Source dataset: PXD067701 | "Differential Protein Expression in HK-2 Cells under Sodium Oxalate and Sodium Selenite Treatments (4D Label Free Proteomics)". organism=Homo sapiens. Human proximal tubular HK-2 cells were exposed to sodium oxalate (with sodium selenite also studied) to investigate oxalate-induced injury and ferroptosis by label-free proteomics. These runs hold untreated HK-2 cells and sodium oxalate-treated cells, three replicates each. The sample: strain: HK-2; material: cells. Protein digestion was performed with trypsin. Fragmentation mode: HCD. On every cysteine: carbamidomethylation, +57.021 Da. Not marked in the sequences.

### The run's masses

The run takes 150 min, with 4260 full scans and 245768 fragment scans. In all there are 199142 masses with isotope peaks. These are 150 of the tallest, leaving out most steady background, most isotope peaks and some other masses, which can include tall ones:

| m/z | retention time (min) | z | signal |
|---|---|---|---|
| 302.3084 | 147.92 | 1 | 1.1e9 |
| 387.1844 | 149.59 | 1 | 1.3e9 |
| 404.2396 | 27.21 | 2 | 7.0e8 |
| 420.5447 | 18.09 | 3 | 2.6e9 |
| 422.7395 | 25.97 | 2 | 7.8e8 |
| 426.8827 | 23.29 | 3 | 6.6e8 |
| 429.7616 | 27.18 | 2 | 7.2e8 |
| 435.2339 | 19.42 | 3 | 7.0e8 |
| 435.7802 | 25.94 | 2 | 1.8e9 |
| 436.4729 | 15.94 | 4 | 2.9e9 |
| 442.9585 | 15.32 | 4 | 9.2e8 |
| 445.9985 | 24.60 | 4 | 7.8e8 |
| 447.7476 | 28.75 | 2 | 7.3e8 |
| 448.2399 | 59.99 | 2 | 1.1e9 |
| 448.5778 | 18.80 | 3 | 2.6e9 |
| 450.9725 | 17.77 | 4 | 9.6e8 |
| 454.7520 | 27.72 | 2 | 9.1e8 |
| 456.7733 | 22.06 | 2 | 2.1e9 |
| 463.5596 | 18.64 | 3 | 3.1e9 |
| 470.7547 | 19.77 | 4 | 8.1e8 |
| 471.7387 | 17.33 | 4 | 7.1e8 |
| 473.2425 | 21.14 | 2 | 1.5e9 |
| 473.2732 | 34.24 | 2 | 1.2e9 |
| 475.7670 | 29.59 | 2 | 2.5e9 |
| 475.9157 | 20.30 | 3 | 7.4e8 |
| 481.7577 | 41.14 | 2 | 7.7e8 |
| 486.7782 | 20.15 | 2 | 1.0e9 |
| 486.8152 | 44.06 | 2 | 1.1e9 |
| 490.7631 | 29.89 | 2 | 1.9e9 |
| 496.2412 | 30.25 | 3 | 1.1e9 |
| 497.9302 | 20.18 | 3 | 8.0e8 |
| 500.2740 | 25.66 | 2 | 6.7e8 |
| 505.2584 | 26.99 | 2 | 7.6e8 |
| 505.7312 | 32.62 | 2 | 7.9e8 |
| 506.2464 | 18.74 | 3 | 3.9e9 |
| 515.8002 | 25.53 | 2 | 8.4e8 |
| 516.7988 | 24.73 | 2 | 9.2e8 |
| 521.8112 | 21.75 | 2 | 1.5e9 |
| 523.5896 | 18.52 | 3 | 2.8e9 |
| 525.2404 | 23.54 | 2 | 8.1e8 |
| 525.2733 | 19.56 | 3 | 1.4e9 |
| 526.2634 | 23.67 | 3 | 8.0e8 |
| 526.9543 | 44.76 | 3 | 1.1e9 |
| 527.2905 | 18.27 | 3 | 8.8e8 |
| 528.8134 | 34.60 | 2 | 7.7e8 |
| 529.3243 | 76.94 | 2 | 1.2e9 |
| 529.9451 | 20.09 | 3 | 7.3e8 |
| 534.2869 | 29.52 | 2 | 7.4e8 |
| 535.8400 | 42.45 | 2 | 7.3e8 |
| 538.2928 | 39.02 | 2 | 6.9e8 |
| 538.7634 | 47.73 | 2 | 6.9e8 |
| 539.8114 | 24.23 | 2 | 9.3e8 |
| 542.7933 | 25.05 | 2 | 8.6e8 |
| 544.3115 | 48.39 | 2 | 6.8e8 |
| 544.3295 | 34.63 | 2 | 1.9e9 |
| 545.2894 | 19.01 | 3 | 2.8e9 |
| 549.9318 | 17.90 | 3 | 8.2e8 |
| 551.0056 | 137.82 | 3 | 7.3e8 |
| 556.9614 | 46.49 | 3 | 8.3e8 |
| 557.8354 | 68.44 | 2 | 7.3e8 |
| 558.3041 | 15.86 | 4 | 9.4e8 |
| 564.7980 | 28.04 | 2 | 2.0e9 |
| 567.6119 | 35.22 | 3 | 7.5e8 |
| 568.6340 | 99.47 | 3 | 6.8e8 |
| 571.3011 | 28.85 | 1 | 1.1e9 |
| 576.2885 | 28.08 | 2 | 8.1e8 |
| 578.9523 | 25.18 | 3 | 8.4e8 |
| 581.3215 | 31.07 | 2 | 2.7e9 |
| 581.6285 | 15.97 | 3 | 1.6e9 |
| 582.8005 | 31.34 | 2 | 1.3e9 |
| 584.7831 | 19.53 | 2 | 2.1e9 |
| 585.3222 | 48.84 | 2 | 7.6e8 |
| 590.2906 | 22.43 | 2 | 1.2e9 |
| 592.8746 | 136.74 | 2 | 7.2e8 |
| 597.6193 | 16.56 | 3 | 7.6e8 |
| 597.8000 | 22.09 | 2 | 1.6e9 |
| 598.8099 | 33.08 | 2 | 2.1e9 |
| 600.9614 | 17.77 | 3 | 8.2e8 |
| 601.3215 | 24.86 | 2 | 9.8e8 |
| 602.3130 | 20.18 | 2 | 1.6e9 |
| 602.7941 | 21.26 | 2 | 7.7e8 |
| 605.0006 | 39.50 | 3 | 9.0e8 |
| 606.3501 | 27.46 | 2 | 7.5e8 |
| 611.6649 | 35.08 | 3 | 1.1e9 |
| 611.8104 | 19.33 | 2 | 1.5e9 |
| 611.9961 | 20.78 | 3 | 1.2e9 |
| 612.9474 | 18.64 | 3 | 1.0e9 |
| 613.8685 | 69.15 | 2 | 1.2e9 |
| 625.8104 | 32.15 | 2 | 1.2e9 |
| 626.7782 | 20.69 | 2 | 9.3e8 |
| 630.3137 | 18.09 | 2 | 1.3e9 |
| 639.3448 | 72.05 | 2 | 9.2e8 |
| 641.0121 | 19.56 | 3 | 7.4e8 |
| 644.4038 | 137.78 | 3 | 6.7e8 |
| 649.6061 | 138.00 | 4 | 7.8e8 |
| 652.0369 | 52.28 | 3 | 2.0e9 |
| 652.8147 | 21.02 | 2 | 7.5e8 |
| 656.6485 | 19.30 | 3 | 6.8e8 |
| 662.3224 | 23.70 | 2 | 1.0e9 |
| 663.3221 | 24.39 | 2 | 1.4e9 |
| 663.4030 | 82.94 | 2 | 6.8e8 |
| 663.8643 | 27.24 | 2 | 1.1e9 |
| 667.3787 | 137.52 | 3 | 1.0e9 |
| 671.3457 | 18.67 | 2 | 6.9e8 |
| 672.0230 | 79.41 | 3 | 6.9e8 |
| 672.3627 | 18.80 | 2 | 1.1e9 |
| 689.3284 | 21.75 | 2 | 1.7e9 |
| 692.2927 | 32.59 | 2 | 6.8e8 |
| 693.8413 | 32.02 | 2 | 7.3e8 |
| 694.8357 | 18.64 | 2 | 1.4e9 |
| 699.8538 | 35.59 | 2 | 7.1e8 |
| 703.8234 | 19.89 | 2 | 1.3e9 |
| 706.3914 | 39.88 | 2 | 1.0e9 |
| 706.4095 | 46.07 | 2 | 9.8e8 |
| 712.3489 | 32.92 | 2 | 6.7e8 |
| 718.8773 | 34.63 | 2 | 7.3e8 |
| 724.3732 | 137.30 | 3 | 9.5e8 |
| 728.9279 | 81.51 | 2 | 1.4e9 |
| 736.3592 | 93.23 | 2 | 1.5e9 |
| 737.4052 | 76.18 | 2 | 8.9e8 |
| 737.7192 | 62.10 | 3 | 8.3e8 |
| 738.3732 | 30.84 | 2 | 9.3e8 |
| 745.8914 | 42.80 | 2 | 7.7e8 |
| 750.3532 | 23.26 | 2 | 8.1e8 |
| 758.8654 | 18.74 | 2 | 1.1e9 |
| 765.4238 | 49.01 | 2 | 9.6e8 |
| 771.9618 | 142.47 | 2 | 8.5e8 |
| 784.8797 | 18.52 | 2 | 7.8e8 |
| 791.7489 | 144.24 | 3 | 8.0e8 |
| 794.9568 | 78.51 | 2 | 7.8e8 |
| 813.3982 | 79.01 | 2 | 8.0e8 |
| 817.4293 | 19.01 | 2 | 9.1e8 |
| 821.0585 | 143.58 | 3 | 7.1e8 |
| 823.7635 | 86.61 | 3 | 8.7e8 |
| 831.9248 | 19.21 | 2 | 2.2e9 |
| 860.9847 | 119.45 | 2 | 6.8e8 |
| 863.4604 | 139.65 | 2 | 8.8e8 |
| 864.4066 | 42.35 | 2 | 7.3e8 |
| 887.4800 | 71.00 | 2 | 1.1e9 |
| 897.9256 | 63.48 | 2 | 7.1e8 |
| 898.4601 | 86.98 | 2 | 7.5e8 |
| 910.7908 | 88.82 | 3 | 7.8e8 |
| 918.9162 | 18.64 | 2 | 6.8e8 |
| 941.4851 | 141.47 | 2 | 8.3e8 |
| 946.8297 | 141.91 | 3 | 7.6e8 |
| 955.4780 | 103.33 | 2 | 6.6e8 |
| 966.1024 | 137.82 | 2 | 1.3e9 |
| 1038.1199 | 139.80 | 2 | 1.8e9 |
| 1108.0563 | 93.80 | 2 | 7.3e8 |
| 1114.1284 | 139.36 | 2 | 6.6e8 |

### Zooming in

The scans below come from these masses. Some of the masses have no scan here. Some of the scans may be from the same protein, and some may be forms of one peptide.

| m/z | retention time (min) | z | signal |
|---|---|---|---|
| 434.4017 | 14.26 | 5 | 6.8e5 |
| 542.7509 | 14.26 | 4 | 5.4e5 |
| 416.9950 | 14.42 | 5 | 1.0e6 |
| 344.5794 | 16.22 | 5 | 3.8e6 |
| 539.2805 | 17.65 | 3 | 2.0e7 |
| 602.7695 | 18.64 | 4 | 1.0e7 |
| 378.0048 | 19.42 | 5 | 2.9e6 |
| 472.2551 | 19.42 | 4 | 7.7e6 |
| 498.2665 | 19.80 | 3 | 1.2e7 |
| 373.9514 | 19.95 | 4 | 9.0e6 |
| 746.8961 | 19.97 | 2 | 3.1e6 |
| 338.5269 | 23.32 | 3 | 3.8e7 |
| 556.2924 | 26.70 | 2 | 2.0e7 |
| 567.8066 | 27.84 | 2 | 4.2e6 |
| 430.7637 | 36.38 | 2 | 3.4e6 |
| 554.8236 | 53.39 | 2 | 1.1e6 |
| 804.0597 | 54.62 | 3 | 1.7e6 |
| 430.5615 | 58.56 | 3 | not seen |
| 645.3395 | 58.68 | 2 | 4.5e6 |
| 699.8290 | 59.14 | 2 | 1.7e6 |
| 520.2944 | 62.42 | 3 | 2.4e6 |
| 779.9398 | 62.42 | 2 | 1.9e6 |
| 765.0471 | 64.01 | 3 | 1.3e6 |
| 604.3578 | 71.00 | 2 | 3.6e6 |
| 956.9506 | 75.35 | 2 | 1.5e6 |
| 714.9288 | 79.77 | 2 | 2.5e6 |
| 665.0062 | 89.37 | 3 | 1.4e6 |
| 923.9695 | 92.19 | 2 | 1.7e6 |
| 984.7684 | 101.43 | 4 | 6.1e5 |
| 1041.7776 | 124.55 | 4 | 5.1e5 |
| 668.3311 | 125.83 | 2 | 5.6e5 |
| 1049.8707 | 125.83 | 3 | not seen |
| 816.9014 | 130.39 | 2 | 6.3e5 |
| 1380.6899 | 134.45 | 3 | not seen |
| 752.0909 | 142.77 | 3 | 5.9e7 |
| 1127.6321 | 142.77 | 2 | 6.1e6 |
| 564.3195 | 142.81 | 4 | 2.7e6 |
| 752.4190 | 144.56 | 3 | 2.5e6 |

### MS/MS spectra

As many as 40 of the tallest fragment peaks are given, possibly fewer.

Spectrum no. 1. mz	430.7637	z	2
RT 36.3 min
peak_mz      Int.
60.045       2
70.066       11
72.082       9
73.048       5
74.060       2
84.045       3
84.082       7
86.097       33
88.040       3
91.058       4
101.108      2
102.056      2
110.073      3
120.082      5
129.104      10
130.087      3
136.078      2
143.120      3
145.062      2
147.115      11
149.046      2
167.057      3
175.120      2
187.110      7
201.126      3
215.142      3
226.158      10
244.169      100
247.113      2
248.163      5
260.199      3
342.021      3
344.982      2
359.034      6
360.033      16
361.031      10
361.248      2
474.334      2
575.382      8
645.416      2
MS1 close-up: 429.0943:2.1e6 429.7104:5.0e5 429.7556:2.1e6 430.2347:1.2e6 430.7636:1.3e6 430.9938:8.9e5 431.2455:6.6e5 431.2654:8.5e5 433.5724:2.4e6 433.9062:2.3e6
Interpreted peaks:
* 147.115 = y1
* 248.163 = y2
* 361.248 = y3
* 474.334 = y4
* 575.382 = y5
* 129.104 = y1-18
* 130.087 = y1-17
* 88.040 = a1
* 145.062 = a2
* 74.060 = imm. T
* 84.082 = imm. K-17
* 86.097 = imm. L/I
* 101.108 = imm. K
Match: DGITLITK (probable, 90%)
Protein: X-ray repair cross-complementing protein 5 (XRCC5, P13010)

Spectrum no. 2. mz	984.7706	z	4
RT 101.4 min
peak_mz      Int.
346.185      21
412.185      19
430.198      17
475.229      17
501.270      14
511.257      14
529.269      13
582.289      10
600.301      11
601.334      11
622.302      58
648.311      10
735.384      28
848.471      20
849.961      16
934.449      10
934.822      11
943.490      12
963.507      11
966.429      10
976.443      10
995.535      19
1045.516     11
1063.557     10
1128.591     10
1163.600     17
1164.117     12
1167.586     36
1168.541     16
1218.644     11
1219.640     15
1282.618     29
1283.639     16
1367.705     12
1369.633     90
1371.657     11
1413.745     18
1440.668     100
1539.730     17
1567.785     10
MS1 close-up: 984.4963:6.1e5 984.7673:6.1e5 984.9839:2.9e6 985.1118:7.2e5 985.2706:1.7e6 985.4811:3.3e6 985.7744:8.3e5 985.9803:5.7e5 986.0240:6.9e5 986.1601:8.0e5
Interpreted peaks:
* 943.490 = y9
* 849.961 = y16^2
* 963.507 = y18^2
* 1063.557 = y20^2
* 1163.600 = y22^2
Match: AMPVFEKPFYSAEIAESIQVHSPVVHVQANSPEGLK (possible, 60%)
Protein: Protocadherin Fat 1 (FAT1, Q14517), if the peptide is right

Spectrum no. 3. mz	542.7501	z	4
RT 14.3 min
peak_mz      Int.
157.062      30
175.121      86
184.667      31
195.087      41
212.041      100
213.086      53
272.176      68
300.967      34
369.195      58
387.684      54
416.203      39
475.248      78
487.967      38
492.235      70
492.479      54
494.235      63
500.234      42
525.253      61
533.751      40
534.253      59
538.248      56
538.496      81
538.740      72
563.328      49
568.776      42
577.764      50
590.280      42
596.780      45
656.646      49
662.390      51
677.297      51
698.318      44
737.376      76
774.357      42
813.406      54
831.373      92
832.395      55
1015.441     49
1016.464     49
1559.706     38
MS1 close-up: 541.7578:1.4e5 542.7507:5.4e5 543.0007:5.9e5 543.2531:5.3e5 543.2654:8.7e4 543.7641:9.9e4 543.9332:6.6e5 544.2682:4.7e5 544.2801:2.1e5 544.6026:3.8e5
Interpreted peaks:
* 175.121 = y1
* 475.248 = y3
* 590.280 = y4
* 677.297 = y5
* 774.357 = y6
* 387.684 = y6^2
* 831.373 = y7
* 1016.464 = y9
* 1015.441 = b9
* 538.248 = precursor-18^4
* 538.496 = precursor-17^4
Match: SDHRPAMGYHGQGPSDHYR (probable, 90%)
Protein: Chromodomain-helicase-DNA-binding protein 2 (CHD2, O14647)

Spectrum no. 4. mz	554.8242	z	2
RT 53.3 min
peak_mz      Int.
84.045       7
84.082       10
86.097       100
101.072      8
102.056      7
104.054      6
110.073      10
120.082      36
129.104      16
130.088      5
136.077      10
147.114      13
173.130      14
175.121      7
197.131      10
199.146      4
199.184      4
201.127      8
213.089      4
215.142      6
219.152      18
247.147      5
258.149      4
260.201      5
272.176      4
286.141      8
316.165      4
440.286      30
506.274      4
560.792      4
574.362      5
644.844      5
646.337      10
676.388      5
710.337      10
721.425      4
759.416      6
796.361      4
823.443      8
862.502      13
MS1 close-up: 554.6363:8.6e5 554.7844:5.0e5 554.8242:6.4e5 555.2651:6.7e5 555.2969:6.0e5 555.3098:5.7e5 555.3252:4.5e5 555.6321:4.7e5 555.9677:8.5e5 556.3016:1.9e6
Interpreted peaks:
* 147.114 = y1
* 260.201 = y2
* 862.502 = y8
* 247.147 = b2
* 129.104 = y1-18
* 130.088 = y1-17
* 316.165 = b3-18
* 219.152 = a2
* 173.130 = internal-VT-28
* 201.127 = internal-VT
* 84.082 = imm. K-17
* 86.097 = imm. L/I
* 120.082 = imm. F
Match: VFSVTTVDLK (likely, 80%)
Protein: Chloride intracellular channel protein 4 (CLIC4, Q9Y696), if the peptide is right

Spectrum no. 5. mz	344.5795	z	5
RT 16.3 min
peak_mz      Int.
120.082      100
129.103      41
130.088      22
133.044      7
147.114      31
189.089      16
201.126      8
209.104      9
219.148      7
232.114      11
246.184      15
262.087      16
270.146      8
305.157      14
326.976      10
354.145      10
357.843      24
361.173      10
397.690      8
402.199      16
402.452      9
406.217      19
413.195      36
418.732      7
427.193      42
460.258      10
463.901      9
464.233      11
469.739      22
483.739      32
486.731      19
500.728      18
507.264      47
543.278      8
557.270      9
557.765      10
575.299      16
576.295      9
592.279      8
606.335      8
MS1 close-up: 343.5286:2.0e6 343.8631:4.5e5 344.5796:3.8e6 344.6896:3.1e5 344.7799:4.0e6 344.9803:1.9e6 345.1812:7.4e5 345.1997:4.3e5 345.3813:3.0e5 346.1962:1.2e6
Interpreted peaks:
* 147.114 = y1
* 246.184 = y2
* 406.217 = y3
* 507.264 = y4
* 606.335 = y5
* 463.901 = y12^3
* 201.126 = b2
* 483.739 = b9^2
* 557.270 = b10^2
* 129.103 = y1-18
* 130.088 = y1-17
* 209.104 = internal-HA
* 262.087 = internal-TC
* 354.145 = internal-SEH
* 120.082 = imm. F
* 133.044 = imm. C(cam)
* 464.233 = y12^3 iso1
Match: ISEHAPHGHFVTCVK (confident, 99%)
Protein: Protocadherin Fat 1 (FAT1, Q14517)

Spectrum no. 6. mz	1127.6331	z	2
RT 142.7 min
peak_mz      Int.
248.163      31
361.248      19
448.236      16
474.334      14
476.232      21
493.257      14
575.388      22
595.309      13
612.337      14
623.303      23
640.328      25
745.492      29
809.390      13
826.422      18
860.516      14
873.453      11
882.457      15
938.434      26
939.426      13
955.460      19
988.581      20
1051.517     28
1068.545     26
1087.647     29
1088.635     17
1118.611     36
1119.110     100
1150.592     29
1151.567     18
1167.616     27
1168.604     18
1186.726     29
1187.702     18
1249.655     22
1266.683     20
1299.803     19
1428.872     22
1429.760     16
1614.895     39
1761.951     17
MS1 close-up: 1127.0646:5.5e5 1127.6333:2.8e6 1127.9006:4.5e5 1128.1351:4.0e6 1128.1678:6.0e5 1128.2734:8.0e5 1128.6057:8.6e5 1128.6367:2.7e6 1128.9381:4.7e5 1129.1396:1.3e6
Relative to scan 1, the neutral mass is about 1393.74 Da heavier. Recurring here: that scan's y2, y3, y4 and y5.
Interpreted peaks:
* 248.163 = y2
* 361.248 = y3
* 474.334 = y4
* 575.388 = y5
* 745.492 = y7
* 860.516 = y8
* 988.581 = y9
* 1087.647 = y10
* 1186.726 = y11
* 1299.803 = y12
* 493.257 = b4
* 640.328 = b5
* 826.422 = b6
* 955.460 = b7
* 1068.545 = b8
* 1167.616 = b9
* 1266.683 = b10
* 476.232 = b4-17
* 623.303 = b5-17
* 809.390 = b6-17
* 938.434 = b7-17
* 1051.517 = b8-17
* 1150.592 = b9-17
* 1249.655 = b10-17
* 882.457 = b15-17^2
* 612.337 = a5
* 1118.611 = precursor-18^2
* 1119.110 = precursor-17^2
Match: QLNHFWEIVVQDGITLITK (confident, 99%)
Protein: X-ray repair cross-complementing protein 5 (XRCC5, P13010)

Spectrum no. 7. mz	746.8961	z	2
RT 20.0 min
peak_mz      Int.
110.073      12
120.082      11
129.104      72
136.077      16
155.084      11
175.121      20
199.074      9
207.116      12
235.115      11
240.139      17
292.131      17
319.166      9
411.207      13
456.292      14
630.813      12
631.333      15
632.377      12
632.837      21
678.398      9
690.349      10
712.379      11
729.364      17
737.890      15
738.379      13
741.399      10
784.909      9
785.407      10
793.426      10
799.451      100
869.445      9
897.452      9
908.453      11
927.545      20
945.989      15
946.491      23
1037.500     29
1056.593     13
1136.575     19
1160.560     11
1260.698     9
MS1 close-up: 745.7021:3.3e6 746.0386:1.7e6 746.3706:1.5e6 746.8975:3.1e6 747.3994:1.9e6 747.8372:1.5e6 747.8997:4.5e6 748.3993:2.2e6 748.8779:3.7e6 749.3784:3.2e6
Interpreted peaks:
* 175.121 = y1
* 908.453 = y8
* 1037.500 = y9
* 1136.575 = y10
* 737.890 = precursor-18^2
* 738.379 = precursor-17^2
* 120.082 = imm. F
Match: KDLVEGFTDAEIR (probable, 90%)
Protein: Chromodomain-helicase-DNA-binding protein 2 (CHD2, O14647)

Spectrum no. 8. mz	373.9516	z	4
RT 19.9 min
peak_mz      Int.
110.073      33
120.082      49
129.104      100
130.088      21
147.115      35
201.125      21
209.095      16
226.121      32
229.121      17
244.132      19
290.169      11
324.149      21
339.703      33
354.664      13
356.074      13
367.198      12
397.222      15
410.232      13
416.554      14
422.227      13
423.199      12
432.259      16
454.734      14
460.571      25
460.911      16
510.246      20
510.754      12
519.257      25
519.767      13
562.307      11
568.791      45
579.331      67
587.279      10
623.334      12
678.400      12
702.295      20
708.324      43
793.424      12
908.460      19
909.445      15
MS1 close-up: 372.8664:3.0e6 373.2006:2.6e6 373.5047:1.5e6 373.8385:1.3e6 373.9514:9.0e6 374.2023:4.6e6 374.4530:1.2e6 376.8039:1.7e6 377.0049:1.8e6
Interpreted peaks:
* 908.460 = y8
* 454.734 = y8^2
* 519.257 = y9^2
* 568.791 = y10^2
* 244.132 = b2
* 510.246 = y9-18^2
* 226.121 = b2-18
* 120.082 = imm. F
Match: KDLVEGFTDAEIR (probable, 90%)
Protein: Chromodomain-helicase-DNA-binding protein 2 (CHD2, O14647)

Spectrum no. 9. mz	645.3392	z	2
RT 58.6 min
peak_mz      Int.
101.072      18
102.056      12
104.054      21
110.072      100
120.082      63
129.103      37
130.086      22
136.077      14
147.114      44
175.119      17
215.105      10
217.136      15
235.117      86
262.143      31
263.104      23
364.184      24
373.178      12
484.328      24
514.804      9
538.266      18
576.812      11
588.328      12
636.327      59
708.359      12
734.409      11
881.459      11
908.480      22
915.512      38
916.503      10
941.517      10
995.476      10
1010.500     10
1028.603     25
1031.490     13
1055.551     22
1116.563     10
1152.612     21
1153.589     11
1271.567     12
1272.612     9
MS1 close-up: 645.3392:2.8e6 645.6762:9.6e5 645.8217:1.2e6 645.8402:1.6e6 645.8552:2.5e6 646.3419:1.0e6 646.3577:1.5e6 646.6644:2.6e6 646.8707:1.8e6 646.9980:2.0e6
Interpreted peaks:
* 147.114 = y1
* 262.143 = y2
* 538.266 = y4
* 708.359 = y6
* 908.480 = y8
* 1055.551 = y9
* 1152.612 = y10
* 576.812 = y10^2
* 235.117 = b2
* 129.103 = y1-18
* 130.086 = y1-17
* 373.178 = y3-18
* 364.184 = b3-18
* 734.409 = b7-18
* 881.459 = b8-18
* 1010.500 = b9-18
* 636.327 = precursor-18^2
* 102.056 = imm. E
* 110.072 = imm. H
* 120.082 = imm. F
Match: HPFSLAVFEDK (confident, 99%)
Protein: Low-density lipoprotein receptor (LDLR, P01130)

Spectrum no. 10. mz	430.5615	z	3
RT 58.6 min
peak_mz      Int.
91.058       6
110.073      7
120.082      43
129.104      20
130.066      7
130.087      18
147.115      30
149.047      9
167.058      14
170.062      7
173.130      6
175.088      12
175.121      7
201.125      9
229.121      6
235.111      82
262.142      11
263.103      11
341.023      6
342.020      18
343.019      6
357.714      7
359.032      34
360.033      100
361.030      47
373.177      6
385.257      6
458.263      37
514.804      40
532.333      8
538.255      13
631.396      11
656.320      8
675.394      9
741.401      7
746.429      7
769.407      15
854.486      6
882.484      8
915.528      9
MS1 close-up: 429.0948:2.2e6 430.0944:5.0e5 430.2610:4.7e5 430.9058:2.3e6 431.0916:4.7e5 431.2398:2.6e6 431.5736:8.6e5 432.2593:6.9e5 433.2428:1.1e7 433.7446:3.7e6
The same neutral mass as scan 9, in a different charge state and at about the same time. Shared peaks include that scan's y1, y2 and y4.
Interpreted peaks:
* 147.115 = y1
* 262.142 = y2
* 538.255 = y4
* 235.111 = b4^2
* 129.104 = y1-18
* 130.087 = y1-17
* 373.177 = y3-18
* 110.073 = imm. H
* 120.082 = imm. F
Match: HPFSLAVFEDK (possible, 55%)
Protein: Low-density lipoprotein receptor (LDLR, P01130), if the peptide is right

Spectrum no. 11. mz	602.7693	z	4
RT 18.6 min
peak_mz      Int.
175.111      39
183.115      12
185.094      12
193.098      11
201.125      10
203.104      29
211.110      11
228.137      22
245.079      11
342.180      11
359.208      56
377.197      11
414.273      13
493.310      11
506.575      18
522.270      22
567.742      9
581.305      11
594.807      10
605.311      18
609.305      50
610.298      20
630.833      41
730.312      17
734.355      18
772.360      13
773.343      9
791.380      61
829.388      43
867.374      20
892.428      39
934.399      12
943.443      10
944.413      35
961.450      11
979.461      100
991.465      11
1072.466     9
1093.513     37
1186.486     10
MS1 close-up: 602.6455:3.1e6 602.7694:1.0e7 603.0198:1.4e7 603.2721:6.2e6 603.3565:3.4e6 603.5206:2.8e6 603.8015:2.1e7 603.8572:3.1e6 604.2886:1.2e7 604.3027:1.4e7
Interpreted peaks:
* 359.208 = y3
* 522.270 = y4
* 609.305 = y5
* 772.360 = y6
* 829.388 = y7
* 944.413 = y8
* 1072.466 = y9
* 867.374 = y14^2
* 203.104 = b2
* 342.180 = y3-17
* 185.094 = b2-18
* 175.111 = a2
Match: TTEDEVHICHNQDGYSYPSR (probable, 90%)
Protein: Low-density lipoprotein receptor (LDLR, P01130)

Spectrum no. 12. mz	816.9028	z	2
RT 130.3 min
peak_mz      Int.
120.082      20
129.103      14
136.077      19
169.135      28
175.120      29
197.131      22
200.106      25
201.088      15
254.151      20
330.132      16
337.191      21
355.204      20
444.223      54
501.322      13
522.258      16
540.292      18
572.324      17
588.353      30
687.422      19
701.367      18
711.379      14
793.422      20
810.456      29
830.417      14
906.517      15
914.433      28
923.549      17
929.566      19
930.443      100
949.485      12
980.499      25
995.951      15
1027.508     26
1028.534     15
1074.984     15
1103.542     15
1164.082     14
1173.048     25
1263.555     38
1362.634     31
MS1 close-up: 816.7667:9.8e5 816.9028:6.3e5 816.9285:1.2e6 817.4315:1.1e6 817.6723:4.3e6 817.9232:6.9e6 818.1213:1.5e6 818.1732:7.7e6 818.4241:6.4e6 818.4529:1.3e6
Interpreted peaks:
* 175.120 = y1
* 914.433 = y7
* 1027.508 = y8
* 201.088 = b2
* 330.132 = b3
* 120.082 = imm. F
* 136.077 = imm. Y
Match: AEEYILGDFCFLR (probable, 90%)
Protein: Protocadherin Fat 1 (FAT1, Q14517)

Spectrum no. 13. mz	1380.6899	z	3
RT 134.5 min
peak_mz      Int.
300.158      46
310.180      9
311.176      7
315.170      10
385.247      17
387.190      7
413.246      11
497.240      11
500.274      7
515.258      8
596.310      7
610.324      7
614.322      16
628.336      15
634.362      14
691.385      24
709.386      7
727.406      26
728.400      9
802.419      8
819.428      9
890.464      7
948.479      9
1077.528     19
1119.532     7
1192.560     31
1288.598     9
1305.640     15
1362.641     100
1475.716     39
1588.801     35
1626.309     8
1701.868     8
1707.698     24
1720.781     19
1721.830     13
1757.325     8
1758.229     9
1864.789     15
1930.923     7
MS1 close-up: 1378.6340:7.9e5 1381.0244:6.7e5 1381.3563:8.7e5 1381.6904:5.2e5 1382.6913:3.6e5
Interpreted peaks:
* 310.180 = y2
* 634.362 = y5
* 691.385 = y6
* 819.428 = y7
* 948.479 = y8
* 1077.528 = y9
* 1192.560 = y10
* 1305.640 = y11
* 1362.641 = y12
* 1475.716 = y13
* 1588.801 = y14
* 300.158 = b3
* 413.246 = b4
* 500.274 = b5
* 628.336 = b6
* 727.406 = b7
* 890.464 = b8
* 802.419 = y7-17
* 1288.598 = y11-17
* 610.324 = b6-18
* 709.386 = b7-18
* 385.247 = a4
* 315.170 = internal-SQV
* 387.190 = internal-ADIS
Match: IADISQVYTQNAEMRPLGCCMILIGIDEEQGPQVYK (probable, 90%)
Protein: Proteasome subunit alpha type-6 (PSMA6, P60900)

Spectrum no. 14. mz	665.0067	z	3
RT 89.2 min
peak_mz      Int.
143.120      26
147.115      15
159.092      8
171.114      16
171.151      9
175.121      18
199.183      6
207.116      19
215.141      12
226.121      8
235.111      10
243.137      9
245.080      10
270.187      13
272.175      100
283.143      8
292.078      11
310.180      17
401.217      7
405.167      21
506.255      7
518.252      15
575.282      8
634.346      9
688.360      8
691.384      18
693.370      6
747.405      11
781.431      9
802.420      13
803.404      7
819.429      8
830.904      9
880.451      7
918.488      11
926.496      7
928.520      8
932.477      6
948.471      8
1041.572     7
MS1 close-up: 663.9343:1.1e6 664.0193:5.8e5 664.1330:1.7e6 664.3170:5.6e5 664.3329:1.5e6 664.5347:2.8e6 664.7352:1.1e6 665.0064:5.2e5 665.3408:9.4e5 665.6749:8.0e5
Interpreted peaks:
* 147.115 = y1
* 310.180 = y2
* 691.384 = y6
* 292.078 = b2
* 405.167 = b3
* 518.252 = b4
* 688.360 = b6
* 802.420 = y7-17
* 283.143 = internal-QGP
Match: CMILIGIDEEQGPQVYK (confident, 99%)
Protein: Proteasome subunit alpha type-6 (PSMA6, P60900)

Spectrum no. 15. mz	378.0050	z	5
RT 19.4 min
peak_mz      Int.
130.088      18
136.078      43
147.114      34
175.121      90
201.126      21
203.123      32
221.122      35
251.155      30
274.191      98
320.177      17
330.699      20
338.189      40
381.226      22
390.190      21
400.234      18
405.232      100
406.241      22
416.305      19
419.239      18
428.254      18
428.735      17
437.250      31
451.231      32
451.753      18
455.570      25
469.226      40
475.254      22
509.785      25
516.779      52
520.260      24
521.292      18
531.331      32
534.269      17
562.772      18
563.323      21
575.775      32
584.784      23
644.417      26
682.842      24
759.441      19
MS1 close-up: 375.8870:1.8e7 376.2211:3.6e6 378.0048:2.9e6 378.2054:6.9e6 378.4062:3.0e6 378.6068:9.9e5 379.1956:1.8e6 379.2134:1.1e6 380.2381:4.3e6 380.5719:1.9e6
Interpreted peaks:
* 175.121 = y1
* 274.191 = y2
* 405.232 = y3
* 584.784 = b10^2
* 390.190 = b10^3
* 575.775 = b10-18^2
* 682.842 = b12-18^2
* 201.126 = a2
* 338.189 = a3
Match: LDHEAVHQHTLTVMVR (probable, 90%)
Protein: Protocadherin Fat 1 (FAT1, Q14517)

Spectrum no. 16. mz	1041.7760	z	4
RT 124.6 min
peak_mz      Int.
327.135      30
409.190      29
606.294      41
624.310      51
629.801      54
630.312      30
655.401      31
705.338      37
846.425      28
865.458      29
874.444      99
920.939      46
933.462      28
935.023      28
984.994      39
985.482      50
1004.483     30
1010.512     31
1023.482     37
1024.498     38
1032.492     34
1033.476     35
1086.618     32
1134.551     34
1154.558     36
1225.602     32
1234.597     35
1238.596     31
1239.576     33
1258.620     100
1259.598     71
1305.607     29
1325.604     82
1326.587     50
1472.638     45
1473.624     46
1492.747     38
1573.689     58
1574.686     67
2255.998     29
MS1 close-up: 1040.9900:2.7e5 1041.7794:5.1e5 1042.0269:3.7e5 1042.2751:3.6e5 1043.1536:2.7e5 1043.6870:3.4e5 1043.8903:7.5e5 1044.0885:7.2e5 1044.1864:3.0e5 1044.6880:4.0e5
Interpreted peaks:
* 624.310 = y5
* 1258.620 = y10
* 629.801 = y10^2
* 920.939 = y15^2
* 984.994 = y16^2
* 1134.551 = y18^2
* 1234.597 = y31^3
* 874.444 = b8
* 1225.602 = y20-18^2
* 1033.476 = b18-17^2
Match: HIPDNPSIPFSFTNETVWIKPEDQLPCYLTHTNPR (possible, 60%)
Protein: 5-taurinomethyluridine-[tRNA] synthase subunit MTO1, mitochondrial (MTO1, Q9Y2Z2), if the peptide is right

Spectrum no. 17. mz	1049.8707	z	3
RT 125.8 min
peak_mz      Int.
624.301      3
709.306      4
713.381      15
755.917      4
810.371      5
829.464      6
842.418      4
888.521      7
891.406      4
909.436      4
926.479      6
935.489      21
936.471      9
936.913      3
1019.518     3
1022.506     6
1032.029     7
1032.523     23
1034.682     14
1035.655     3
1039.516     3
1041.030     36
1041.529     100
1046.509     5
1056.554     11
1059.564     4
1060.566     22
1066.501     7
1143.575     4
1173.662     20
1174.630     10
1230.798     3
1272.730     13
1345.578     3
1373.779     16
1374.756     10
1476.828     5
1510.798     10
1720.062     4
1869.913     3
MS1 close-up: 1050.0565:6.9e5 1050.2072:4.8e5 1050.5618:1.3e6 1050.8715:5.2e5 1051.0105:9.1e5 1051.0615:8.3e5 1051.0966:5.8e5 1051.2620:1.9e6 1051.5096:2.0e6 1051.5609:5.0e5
Interpreted peaks:
* 1056.554 = y10
* 1046.509 = b18^2
* 713.381 = y7-18
* 1039.516 = y10-17
Match: VREDLPEGTVIMWLEAHDPDLGQSGQVR (possible, 60%)
Protein: Protocadherin Fat 1 (FAT1, Q14517), if the peptide is right

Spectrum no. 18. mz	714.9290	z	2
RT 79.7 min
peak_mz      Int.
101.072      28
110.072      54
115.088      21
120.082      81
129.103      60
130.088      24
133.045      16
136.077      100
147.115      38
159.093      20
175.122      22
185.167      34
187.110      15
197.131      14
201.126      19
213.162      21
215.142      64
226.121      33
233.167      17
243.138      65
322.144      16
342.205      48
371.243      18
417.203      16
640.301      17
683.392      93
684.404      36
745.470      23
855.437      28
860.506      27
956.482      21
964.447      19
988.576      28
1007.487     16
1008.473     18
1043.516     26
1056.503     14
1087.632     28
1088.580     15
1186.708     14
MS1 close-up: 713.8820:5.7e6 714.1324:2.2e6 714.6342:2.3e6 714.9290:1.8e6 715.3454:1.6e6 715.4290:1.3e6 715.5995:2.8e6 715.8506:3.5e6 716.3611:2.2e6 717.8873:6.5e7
Compared with scan 6, this peptide measures about 825.41 Da lighter. Recurring here: that scan's y8, y9, y10 and y11. Shifted by that mass: that scan's b8 to 243.138 (b2 here), b9 to 342.205 (b3 here).
Interpreted peaks:
* 147.115 = y1
* 745.470 = y7
* 860.506 = y8
* 988.576 = y9
* 1087.632 = y10
* 1186.708 = y11
* 243.138 = b2
* 342.205 = b3
* 129.103 = y1-18
* 130.088 = y1-17
* 215.142 = a2
* 101.072 = imm. Q
Match: EIVVQDGITLITK (confident, 98%)
Protein: X-ray repair cross-complementing protein 5 (XRCC5, P13010)

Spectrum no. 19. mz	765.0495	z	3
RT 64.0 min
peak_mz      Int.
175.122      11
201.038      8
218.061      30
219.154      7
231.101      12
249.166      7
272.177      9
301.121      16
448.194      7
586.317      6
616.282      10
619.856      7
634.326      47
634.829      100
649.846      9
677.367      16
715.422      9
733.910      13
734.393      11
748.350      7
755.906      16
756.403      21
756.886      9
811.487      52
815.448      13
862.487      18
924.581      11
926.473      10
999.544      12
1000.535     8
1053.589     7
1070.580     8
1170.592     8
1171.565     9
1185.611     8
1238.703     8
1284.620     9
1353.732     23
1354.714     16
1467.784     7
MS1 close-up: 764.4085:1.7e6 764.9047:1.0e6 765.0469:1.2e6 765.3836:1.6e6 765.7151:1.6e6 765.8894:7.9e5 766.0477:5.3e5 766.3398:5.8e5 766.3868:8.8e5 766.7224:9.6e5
Interpreted peaks:
* 175.122 = y1
* 272.177 = y2
* 811.487 = y7
* 924.581 = y8
* 1238.703 = y11
* 619.856 = y11^2
* 1353.732 = y12
* 677.367 = y12^2
* 733.910 = y13^2
* 815.448 = y14^2
* 218.061 = b2
* 301.121 = internal-N[Deamidated]GQ
Match: GCMDSIYLN[Deamidated]GQELPLNSKPR (confident, 99%)
Protein: Protocadherin Fat 1 (FAT1, Q14517)

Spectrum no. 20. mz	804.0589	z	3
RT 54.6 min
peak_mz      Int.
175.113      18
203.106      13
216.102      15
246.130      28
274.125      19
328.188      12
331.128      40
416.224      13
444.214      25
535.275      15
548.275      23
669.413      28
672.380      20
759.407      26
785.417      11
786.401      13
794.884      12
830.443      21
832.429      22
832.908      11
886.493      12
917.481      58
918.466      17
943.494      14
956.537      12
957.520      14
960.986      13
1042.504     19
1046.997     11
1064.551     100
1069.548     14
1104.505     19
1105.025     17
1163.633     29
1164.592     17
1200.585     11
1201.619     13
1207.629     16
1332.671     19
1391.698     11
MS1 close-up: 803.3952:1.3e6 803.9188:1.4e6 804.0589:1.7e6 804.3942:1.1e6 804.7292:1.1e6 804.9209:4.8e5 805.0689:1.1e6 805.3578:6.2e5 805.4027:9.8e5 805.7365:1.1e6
Interpreted peaks:
* 943.494 = y8
* 1207.629 = y10
* 832.429 = y14^2
* 917.481 = y16^2
* 960.986 = y17^2
* 1046.997 = y19^2
* 1104.505 = y20^2
* 203.106 = b2
Match: TTDGDSGIYGHVTYHIVNDFAK (probable, 90%)
Protein: Protocadherin Fat 1 (FAT1, Q14517)

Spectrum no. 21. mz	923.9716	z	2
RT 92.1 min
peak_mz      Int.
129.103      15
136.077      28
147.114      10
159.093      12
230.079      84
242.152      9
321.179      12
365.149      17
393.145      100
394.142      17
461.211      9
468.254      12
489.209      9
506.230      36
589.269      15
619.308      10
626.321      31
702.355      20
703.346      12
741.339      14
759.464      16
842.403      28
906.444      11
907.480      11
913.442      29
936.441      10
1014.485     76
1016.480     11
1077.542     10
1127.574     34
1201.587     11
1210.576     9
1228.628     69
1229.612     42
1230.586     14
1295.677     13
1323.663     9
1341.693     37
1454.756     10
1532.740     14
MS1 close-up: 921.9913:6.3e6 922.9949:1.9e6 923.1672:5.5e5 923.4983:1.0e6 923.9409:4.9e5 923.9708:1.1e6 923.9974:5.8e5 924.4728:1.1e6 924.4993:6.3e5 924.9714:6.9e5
Interpreted peaks:
* 147.114 = y1
* 321.179 = y3
* 468.254 = y4
* 626.321 = y6
* 741.339 = y7
* 842.403 = y8
* 913.442 = y9
* 1014.485 = y10
* 1127.574 = y11
* 1228.628 = y12
* 1341.693 = y13
* 1454.756 = y14
* 230.079 = b2
* 393.145 = b3
* 506.230 = b4
* 619.308 = b5
* 129.103 = y1-18
* 1210.576 = y12-18
* 1323.663 = y13-18
* 489.209 = b4-17
* 702.355 = b6-18
* 703.346 = b6-17
* 365.149 = a3
* 136.077 = imm. Y
Match: DNYLLTITATDGTFSSK (confident, 99%)
Protein: Protocadherin Fat 1 (FAT1, Q14517)

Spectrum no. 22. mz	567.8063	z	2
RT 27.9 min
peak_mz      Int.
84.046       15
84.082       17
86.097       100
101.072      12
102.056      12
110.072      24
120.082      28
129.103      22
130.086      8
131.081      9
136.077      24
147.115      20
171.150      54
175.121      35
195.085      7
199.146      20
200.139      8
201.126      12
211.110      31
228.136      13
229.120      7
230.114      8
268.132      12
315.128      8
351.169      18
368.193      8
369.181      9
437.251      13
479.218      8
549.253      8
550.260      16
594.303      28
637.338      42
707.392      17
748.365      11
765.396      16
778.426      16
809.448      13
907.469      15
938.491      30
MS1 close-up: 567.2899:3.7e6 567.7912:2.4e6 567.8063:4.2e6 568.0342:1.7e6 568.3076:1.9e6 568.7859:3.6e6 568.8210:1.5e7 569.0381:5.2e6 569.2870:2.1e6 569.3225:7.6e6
Interpreted peaks:
* 175.121 = y1
* 594.303 = y5
* 707.392 = y6
* 778.426 = y7
* 907.469 = y8
* 228.136 = b2
* 211.110 = b2-17
* 200.139 = a2
* 84.046 = imm. E-18
* 86.097 = imm. L/I
* 102.056 = imm. E
* 120.082 = imm. F
Match: INEAIFSANR (confident, 99%)
Protein: Low-density lipoprotein receptor (LDLR, P01130)

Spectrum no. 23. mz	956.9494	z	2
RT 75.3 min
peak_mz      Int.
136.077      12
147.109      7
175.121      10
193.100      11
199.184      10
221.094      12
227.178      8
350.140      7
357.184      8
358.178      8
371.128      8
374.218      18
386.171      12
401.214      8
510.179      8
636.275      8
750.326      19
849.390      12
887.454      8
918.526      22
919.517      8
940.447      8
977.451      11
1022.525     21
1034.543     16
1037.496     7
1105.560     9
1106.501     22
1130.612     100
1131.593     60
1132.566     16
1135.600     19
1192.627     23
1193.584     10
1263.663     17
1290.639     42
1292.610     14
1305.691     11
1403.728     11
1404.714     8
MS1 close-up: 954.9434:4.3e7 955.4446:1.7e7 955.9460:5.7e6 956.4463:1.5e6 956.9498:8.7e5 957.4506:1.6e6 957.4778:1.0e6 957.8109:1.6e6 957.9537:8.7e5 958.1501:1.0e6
Interpreted peaks:
* 175.121 = y1
* 374.218 = y3
* 918.526 = y8
* 1130.612 = y10
* 1290.639 = y11
* 1403.728 = y12
* 221.094 = b2
* 350.140 = b3
* 193.100 = a2
* 136.077 = imm. Y
Match: GYECLCPDGFQLVAQR (confident, 99%)
Protein: Low-density lipoprotein receptor (LDLR, P01130)

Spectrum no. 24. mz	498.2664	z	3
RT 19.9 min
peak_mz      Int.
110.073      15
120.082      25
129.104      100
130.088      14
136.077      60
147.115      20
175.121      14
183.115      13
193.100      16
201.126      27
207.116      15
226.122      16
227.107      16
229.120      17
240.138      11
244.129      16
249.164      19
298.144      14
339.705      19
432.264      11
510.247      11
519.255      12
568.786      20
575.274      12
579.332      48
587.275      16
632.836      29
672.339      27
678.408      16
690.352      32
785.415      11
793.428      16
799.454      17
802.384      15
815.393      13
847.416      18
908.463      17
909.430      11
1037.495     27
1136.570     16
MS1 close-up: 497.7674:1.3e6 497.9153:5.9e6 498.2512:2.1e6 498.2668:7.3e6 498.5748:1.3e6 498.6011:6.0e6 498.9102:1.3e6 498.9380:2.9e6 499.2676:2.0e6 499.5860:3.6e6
The same neutral mass as scan 8, at another charge and at about the same time. Shared peaks include scan 8's b2, y8, y9^2 and y10^2.
Interpreted peaks:
* 175.121 = y1
* 908.463 = y8
* 1037.495 = y9
* 519.255 = y9^2
* 1136.570 = y10
* 568.786 = y10^2
* 244.129 = b2
* 510.247 = y9-18^2
* 226.122 = b2-18
* 227.107 = b2-17
* 120.082 = imm. F
Match: KDLVEGFTDAEIR (probable, 90%)
Protein: Chromodomain-helicase-DNA-binding protein 2 (CHD2, O14647)

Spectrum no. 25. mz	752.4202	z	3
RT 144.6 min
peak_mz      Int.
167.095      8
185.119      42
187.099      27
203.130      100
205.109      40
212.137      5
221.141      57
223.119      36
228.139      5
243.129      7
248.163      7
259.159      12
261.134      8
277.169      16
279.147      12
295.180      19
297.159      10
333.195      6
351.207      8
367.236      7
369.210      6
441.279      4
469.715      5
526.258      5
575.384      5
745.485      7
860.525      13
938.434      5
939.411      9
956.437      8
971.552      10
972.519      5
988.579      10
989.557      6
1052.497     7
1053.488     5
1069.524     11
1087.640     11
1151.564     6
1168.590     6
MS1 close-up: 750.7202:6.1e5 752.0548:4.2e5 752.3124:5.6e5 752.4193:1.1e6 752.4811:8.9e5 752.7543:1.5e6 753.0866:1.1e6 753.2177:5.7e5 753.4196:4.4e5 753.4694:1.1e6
Relative to scan 6, this peptide measures about 0.99 Da heavier. The peaks in common include that scan's y2, y5, y7, y8, y9 and y10. Moved by the same mass: that scan's b7 to 956.437, b8 to 1069.524, b9 to 1168.590.
Interpreted peaks:
* 248.163 = y2
* 575.384 = y5
* 745.485 = y7
* 860.525 = y8
* 988.579 = y9
* 1087.640 = y10
* 956.437 = b7
* 1069.524 = b8
* 1168.590 = b9
* 971.552 = y9-17
* 938.434 = b7-18
* 939.411 = b7-17
* 469.715 = b7-18^2
* 1052.497 = b8-17
* 526.258 = b8-18^2
* 1151.564 = b9-17
* 441.279 = internal-EIVV
Match: QLN[Deamidated]HFWEIVVQDGITLITK (probable, 85%)
Protein: X-ray repair cross-complementing protein 5 (XRCC5, P13010)

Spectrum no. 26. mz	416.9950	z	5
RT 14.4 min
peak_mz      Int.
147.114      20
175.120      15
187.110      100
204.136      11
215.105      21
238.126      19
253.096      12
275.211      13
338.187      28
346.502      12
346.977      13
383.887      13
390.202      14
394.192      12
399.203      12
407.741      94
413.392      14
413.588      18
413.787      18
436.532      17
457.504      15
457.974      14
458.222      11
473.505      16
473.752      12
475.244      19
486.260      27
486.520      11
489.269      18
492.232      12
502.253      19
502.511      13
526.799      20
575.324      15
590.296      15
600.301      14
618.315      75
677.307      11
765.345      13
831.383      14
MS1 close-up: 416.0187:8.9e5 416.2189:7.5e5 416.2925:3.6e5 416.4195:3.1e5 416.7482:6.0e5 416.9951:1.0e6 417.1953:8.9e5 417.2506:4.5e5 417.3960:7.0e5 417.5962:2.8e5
Against scan 3, this peptide measures about 87.03 Da lighter. Shared peaks include that scan's y1, y3, y5 and y7.
Interpreted peaks:
* 175.120 = y1
* 338.187 = y2
* 475.244 = y3
* 238.126 = y3^2
* 677.307 = y5
* 831.383 = y7
* 253.096 = b2
* 765.345 = b7
* 436.532 = b12^3
* 458.222 = y3-17
* 413.392 = precursor-18^5
* 413.588 = precursor-17^5
* 413.787 = precursor-17^5 iso1
Match: DHRPAMGYHGQGPSDHYR (probable, 90%)
Protein: Chromodomain-helicase-DNA-binding protein 2 (CHD2, O14647)

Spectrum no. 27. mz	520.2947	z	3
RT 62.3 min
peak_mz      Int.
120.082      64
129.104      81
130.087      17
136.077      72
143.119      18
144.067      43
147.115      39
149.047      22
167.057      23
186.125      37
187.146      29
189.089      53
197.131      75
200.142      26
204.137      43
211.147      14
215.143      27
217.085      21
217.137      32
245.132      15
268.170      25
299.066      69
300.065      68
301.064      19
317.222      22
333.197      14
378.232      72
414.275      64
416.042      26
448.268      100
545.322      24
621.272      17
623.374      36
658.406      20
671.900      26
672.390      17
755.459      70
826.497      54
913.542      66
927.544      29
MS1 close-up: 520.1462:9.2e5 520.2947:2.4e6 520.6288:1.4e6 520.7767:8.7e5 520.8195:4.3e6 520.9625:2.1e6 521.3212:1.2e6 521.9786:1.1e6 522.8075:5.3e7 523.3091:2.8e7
Interpreted peaks:
* 147.115 = y1
* 204.137 = y2
* 317.222 = y3
* 913.542 = y9
* 623.374 = y12^2
* 671.900 = y13^2
* 217.085 = b2
* 129.104 = y1-18
* 130.087 = y1-17
* 186.125 = y2-18
* 448.268 = y9-18^2
* 189.089 = a2
* 333.197 = internal-FGK
* 120.082 = imm. F
Match: DTPFGKPSDALILGK (probable, 90%)
Protein: S-methyl-5'-thioadenosine phosphorylase (MTAP, Q13126)

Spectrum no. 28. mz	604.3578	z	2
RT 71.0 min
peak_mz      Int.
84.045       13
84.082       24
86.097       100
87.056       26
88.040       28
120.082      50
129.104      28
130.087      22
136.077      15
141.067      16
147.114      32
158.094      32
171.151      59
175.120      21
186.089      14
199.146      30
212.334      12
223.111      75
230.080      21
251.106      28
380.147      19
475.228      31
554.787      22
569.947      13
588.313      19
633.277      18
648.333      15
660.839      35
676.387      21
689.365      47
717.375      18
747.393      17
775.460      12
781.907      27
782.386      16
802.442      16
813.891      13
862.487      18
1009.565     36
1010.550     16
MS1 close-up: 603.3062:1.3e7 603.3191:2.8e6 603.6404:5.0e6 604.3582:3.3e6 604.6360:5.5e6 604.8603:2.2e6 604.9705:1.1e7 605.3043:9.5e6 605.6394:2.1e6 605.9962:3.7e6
Interpreted peaks:
* 147.114 = y1
* 676.387 = y6
* 775.460 = y7
* 862.487 = y8
* 1009.565 = y9
* 199.146 = b2
* 129.104 = y1-18
* 130.087 = y1-17
* 171.151 = a2
* 84.082 = imm. K-17
* 86.097 = imm. L/I
* 88.040 = imm. D
* 120.082 = imm. F
Match: VVFSVTTVDLK (confident, 99%)
Protein: Chloride intracellular channel protein 4 (CLIC4, Q9Y696)

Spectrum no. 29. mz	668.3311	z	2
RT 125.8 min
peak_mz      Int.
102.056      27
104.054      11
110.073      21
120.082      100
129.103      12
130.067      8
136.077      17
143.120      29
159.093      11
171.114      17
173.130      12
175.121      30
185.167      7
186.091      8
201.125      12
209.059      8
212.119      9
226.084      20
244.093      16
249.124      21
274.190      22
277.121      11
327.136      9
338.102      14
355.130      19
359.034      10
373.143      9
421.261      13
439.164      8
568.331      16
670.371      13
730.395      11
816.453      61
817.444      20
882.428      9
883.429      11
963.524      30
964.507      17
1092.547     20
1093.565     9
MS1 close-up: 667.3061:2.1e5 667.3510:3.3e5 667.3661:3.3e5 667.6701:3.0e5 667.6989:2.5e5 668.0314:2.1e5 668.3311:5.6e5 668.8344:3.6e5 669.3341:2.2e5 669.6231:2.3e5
Interpreted peaks:
* 175.121 = y1
* 274.190 = y2
* 421.261 = y3
* 568.331 = y4
* 816.453 = y6
* 963.524 = y7
* 1092.547 = y8
* 244.093 = b2
* 373.143 = b3
* 226.084 = b2-18
* 355.130 = b3-18
* 102.056 = a1
* 249.124 = internal-FT
* 277.121 = internal-EF
* 120.082 = imm. F
Match: ENEFFTFFVR (confident, 99%)
Protein: Protocadherin Fat 1 (FAT1, Q14517)

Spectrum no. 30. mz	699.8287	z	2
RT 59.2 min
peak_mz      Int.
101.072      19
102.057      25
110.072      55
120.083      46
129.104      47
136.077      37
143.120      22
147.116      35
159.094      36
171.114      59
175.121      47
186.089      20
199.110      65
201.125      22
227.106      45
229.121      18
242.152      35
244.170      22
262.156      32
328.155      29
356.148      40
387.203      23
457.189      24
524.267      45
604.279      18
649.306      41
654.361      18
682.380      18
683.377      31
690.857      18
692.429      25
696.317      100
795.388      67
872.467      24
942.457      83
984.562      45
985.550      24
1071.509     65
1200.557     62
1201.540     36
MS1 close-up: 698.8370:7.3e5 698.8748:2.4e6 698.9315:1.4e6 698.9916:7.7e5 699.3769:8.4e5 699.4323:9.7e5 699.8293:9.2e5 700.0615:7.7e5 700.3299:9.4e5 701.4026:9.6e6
Interpreted peaks:
* 175.121 = y1
* 524.267 = y3
* 696.317 = y5
* 795.388 = y6
* 942.457 = y7
* 1071.509 = y8
* 1200.557 = y9
* 649.306 = y10^2
* 199.110 = b2
* 328.155 = b3
* 171.114 = a2
* 227.106 = internal-PE
* 356.148 = internal-PEE
* 102.057 = imm. E
* 120.083 = imm. F
* 136.077 = imm. Y
* 159.094 = imm. W
Match: TPEEFVGDYWR (confident, 99%)
Protein: Protocadherin Fat 1 (FAT1, Q14517)

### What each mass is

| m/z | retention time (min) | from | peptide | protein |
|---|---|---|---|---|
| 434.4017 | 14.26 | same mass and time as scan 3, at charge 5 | SDHRPAMGYHGQGPSDHYR | CHD2 |
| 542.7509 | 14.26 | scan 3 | SDHRPAMGYHGQGPSDHYR | CHD2 |
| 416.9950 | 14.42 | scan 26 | DHRPAMGYHGQGPSDHYR | CHD2 |
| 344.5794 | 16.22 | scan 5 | ISEHAPHGHFVTCVK | FAT1 |
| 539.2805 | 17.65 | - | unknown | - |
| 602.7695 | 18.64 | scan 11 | TTEDEVHICHNQDGYSYPSR | LDLR |
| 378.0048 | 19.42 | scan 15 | LDHEAVHQHTLTVMVR | FAT1 |
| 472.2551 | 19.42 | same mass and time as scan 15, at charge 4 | LDHEAVHQHTLTVMVR | FAT1 |
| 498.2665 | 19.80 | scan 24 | KDLVEGFTDAEIR | CHD2 |
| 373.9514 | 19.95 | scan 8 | KDLVEGFTDAEIR | CHD2 |
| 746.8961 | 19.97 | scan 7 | KDLVEGFTDAEIR | CHD2 |
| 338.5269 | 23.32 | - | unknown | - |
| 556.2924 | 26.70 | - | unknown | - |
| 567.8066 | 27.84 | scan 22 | INEAIFSANR | LDLR |
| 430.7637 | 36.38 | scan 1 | DGITLITK | XRCC5 |
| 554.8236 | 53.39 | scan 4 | VFSVTTVDLK (uncertain) | CLIC4, if the peptide is right |
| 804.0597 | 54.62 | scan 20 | TTDGDSGIYGHVTYHIVNDFAK | FAT1 |
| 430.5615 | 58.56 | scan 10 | HPFSLAVFEDK (uncertain) | LDLR, if the peptide is right |
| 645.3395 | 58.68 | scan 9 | HPFSLAVFEDK | LDLR |
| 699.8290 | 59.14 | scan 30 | TPEEFVGDYWR | FAT1 |
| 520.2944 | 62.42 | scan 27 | DTPFGKPSDALILGK | MTAP |
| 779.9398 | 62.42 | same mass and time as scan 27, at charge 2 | DTPFGKPSDALILGK | MTAP |
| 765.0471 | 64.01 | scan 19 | GCMDSIYLN[Deamidated]GQELPLNSKPR | FAT1 |
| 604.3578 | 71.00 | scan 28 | VVFSVTTVDLK | CLIC4 |
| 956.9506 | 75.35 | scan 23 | GYECLCPDGFQLVAQR | LDLR |
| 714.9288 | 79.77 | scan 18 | EIVVQDGITLITK | XRCC5 |
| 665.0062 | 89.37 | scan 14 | CMILIGIDEEQGPQVYK | PSMA6 |
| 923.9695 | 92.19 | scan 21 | DNYLLTITATDGTFSSK | FAT1 |
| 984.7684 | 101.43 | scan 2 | AMPVFEKPFYSAEIAESIQVHSPVVHVQANSPEGLK (uncertain) | FAT1, if the peptide is right |
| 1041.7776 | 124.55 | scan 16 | HIPDNPSIPFSFTNETVWIKPEDQLPCYLTHTNPR (uncertain) | MTO1, if the peptide is right |
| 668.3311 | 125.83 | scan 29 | ENEFFTFFVR | FAT1 |
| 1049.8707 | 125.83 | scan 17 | VREDLPEGTVIMWLEAHDPDLGQSGQVR (uncertain) | FAT1, if the peptide is right |
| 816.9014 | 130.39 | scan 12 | AEEYILGDFCFLR | FAT1 |
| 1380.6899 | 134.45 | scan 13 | IADISQVYTQNAEMRPLGCCMILIGIDEEQGPQVYK | PSMA6 |
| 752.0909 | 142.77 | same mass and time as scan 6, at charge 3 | QLNHFWEIVVQDGITLITK | XRCC5 |
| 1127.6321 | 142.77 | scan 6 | QLNHFWEIVVQDGITLITK | XRCC5 |
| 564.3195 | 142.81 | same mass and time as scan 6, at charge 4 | QLNHFWEIVVQDGITLITK | XRCC5 |
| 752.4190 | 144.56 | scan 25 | QLN[Deamidated]HFWEIVVQDGITLITK | XRCC5 |

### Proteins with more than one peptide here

- Scans 1, 6, 18 and 25: 3 peptides of X-ray repair cross-complementing protein 5 (XRCC5, P13010). These scans cover residues 670-688 of its 732 residues.
- Scans 3, 7, 8, 24 and 26: 3 peptides of Chromodomain-helicase-DNA-binding protein 2 (CHD2, O14647). These scans cover residues 1125-1137 and 1745-1763 of its 1828 residues.
- Scans 5, 12, 15, 19, 20, 21, 29 and 30: 8 peptides of Protocadherin Fat 1 (FAT1, Q14517). These scans cover residues 85-97, 1520-1535, 2399-2413, 2516-2537, 2665-2674, 2990-3006, 3651-3661 and 3975-3994 of its 4588 residues. Scans 2 and 17 may belong here too.
- Scans 9, 11, 22 and 23: 4 peptides of Low-density lipoprotein receptor (LDLR, P01130). These scans cover residues 335-350, 607-617, 624-633 and 831-850 of its 860 residues. Scan 10 may belong here too.
- Scans 13 and 14: 2 peptides of Proteasome subunit alpha type-6 (PSMA6, P60900). These scans cover residues 118-153 of its 246 residues.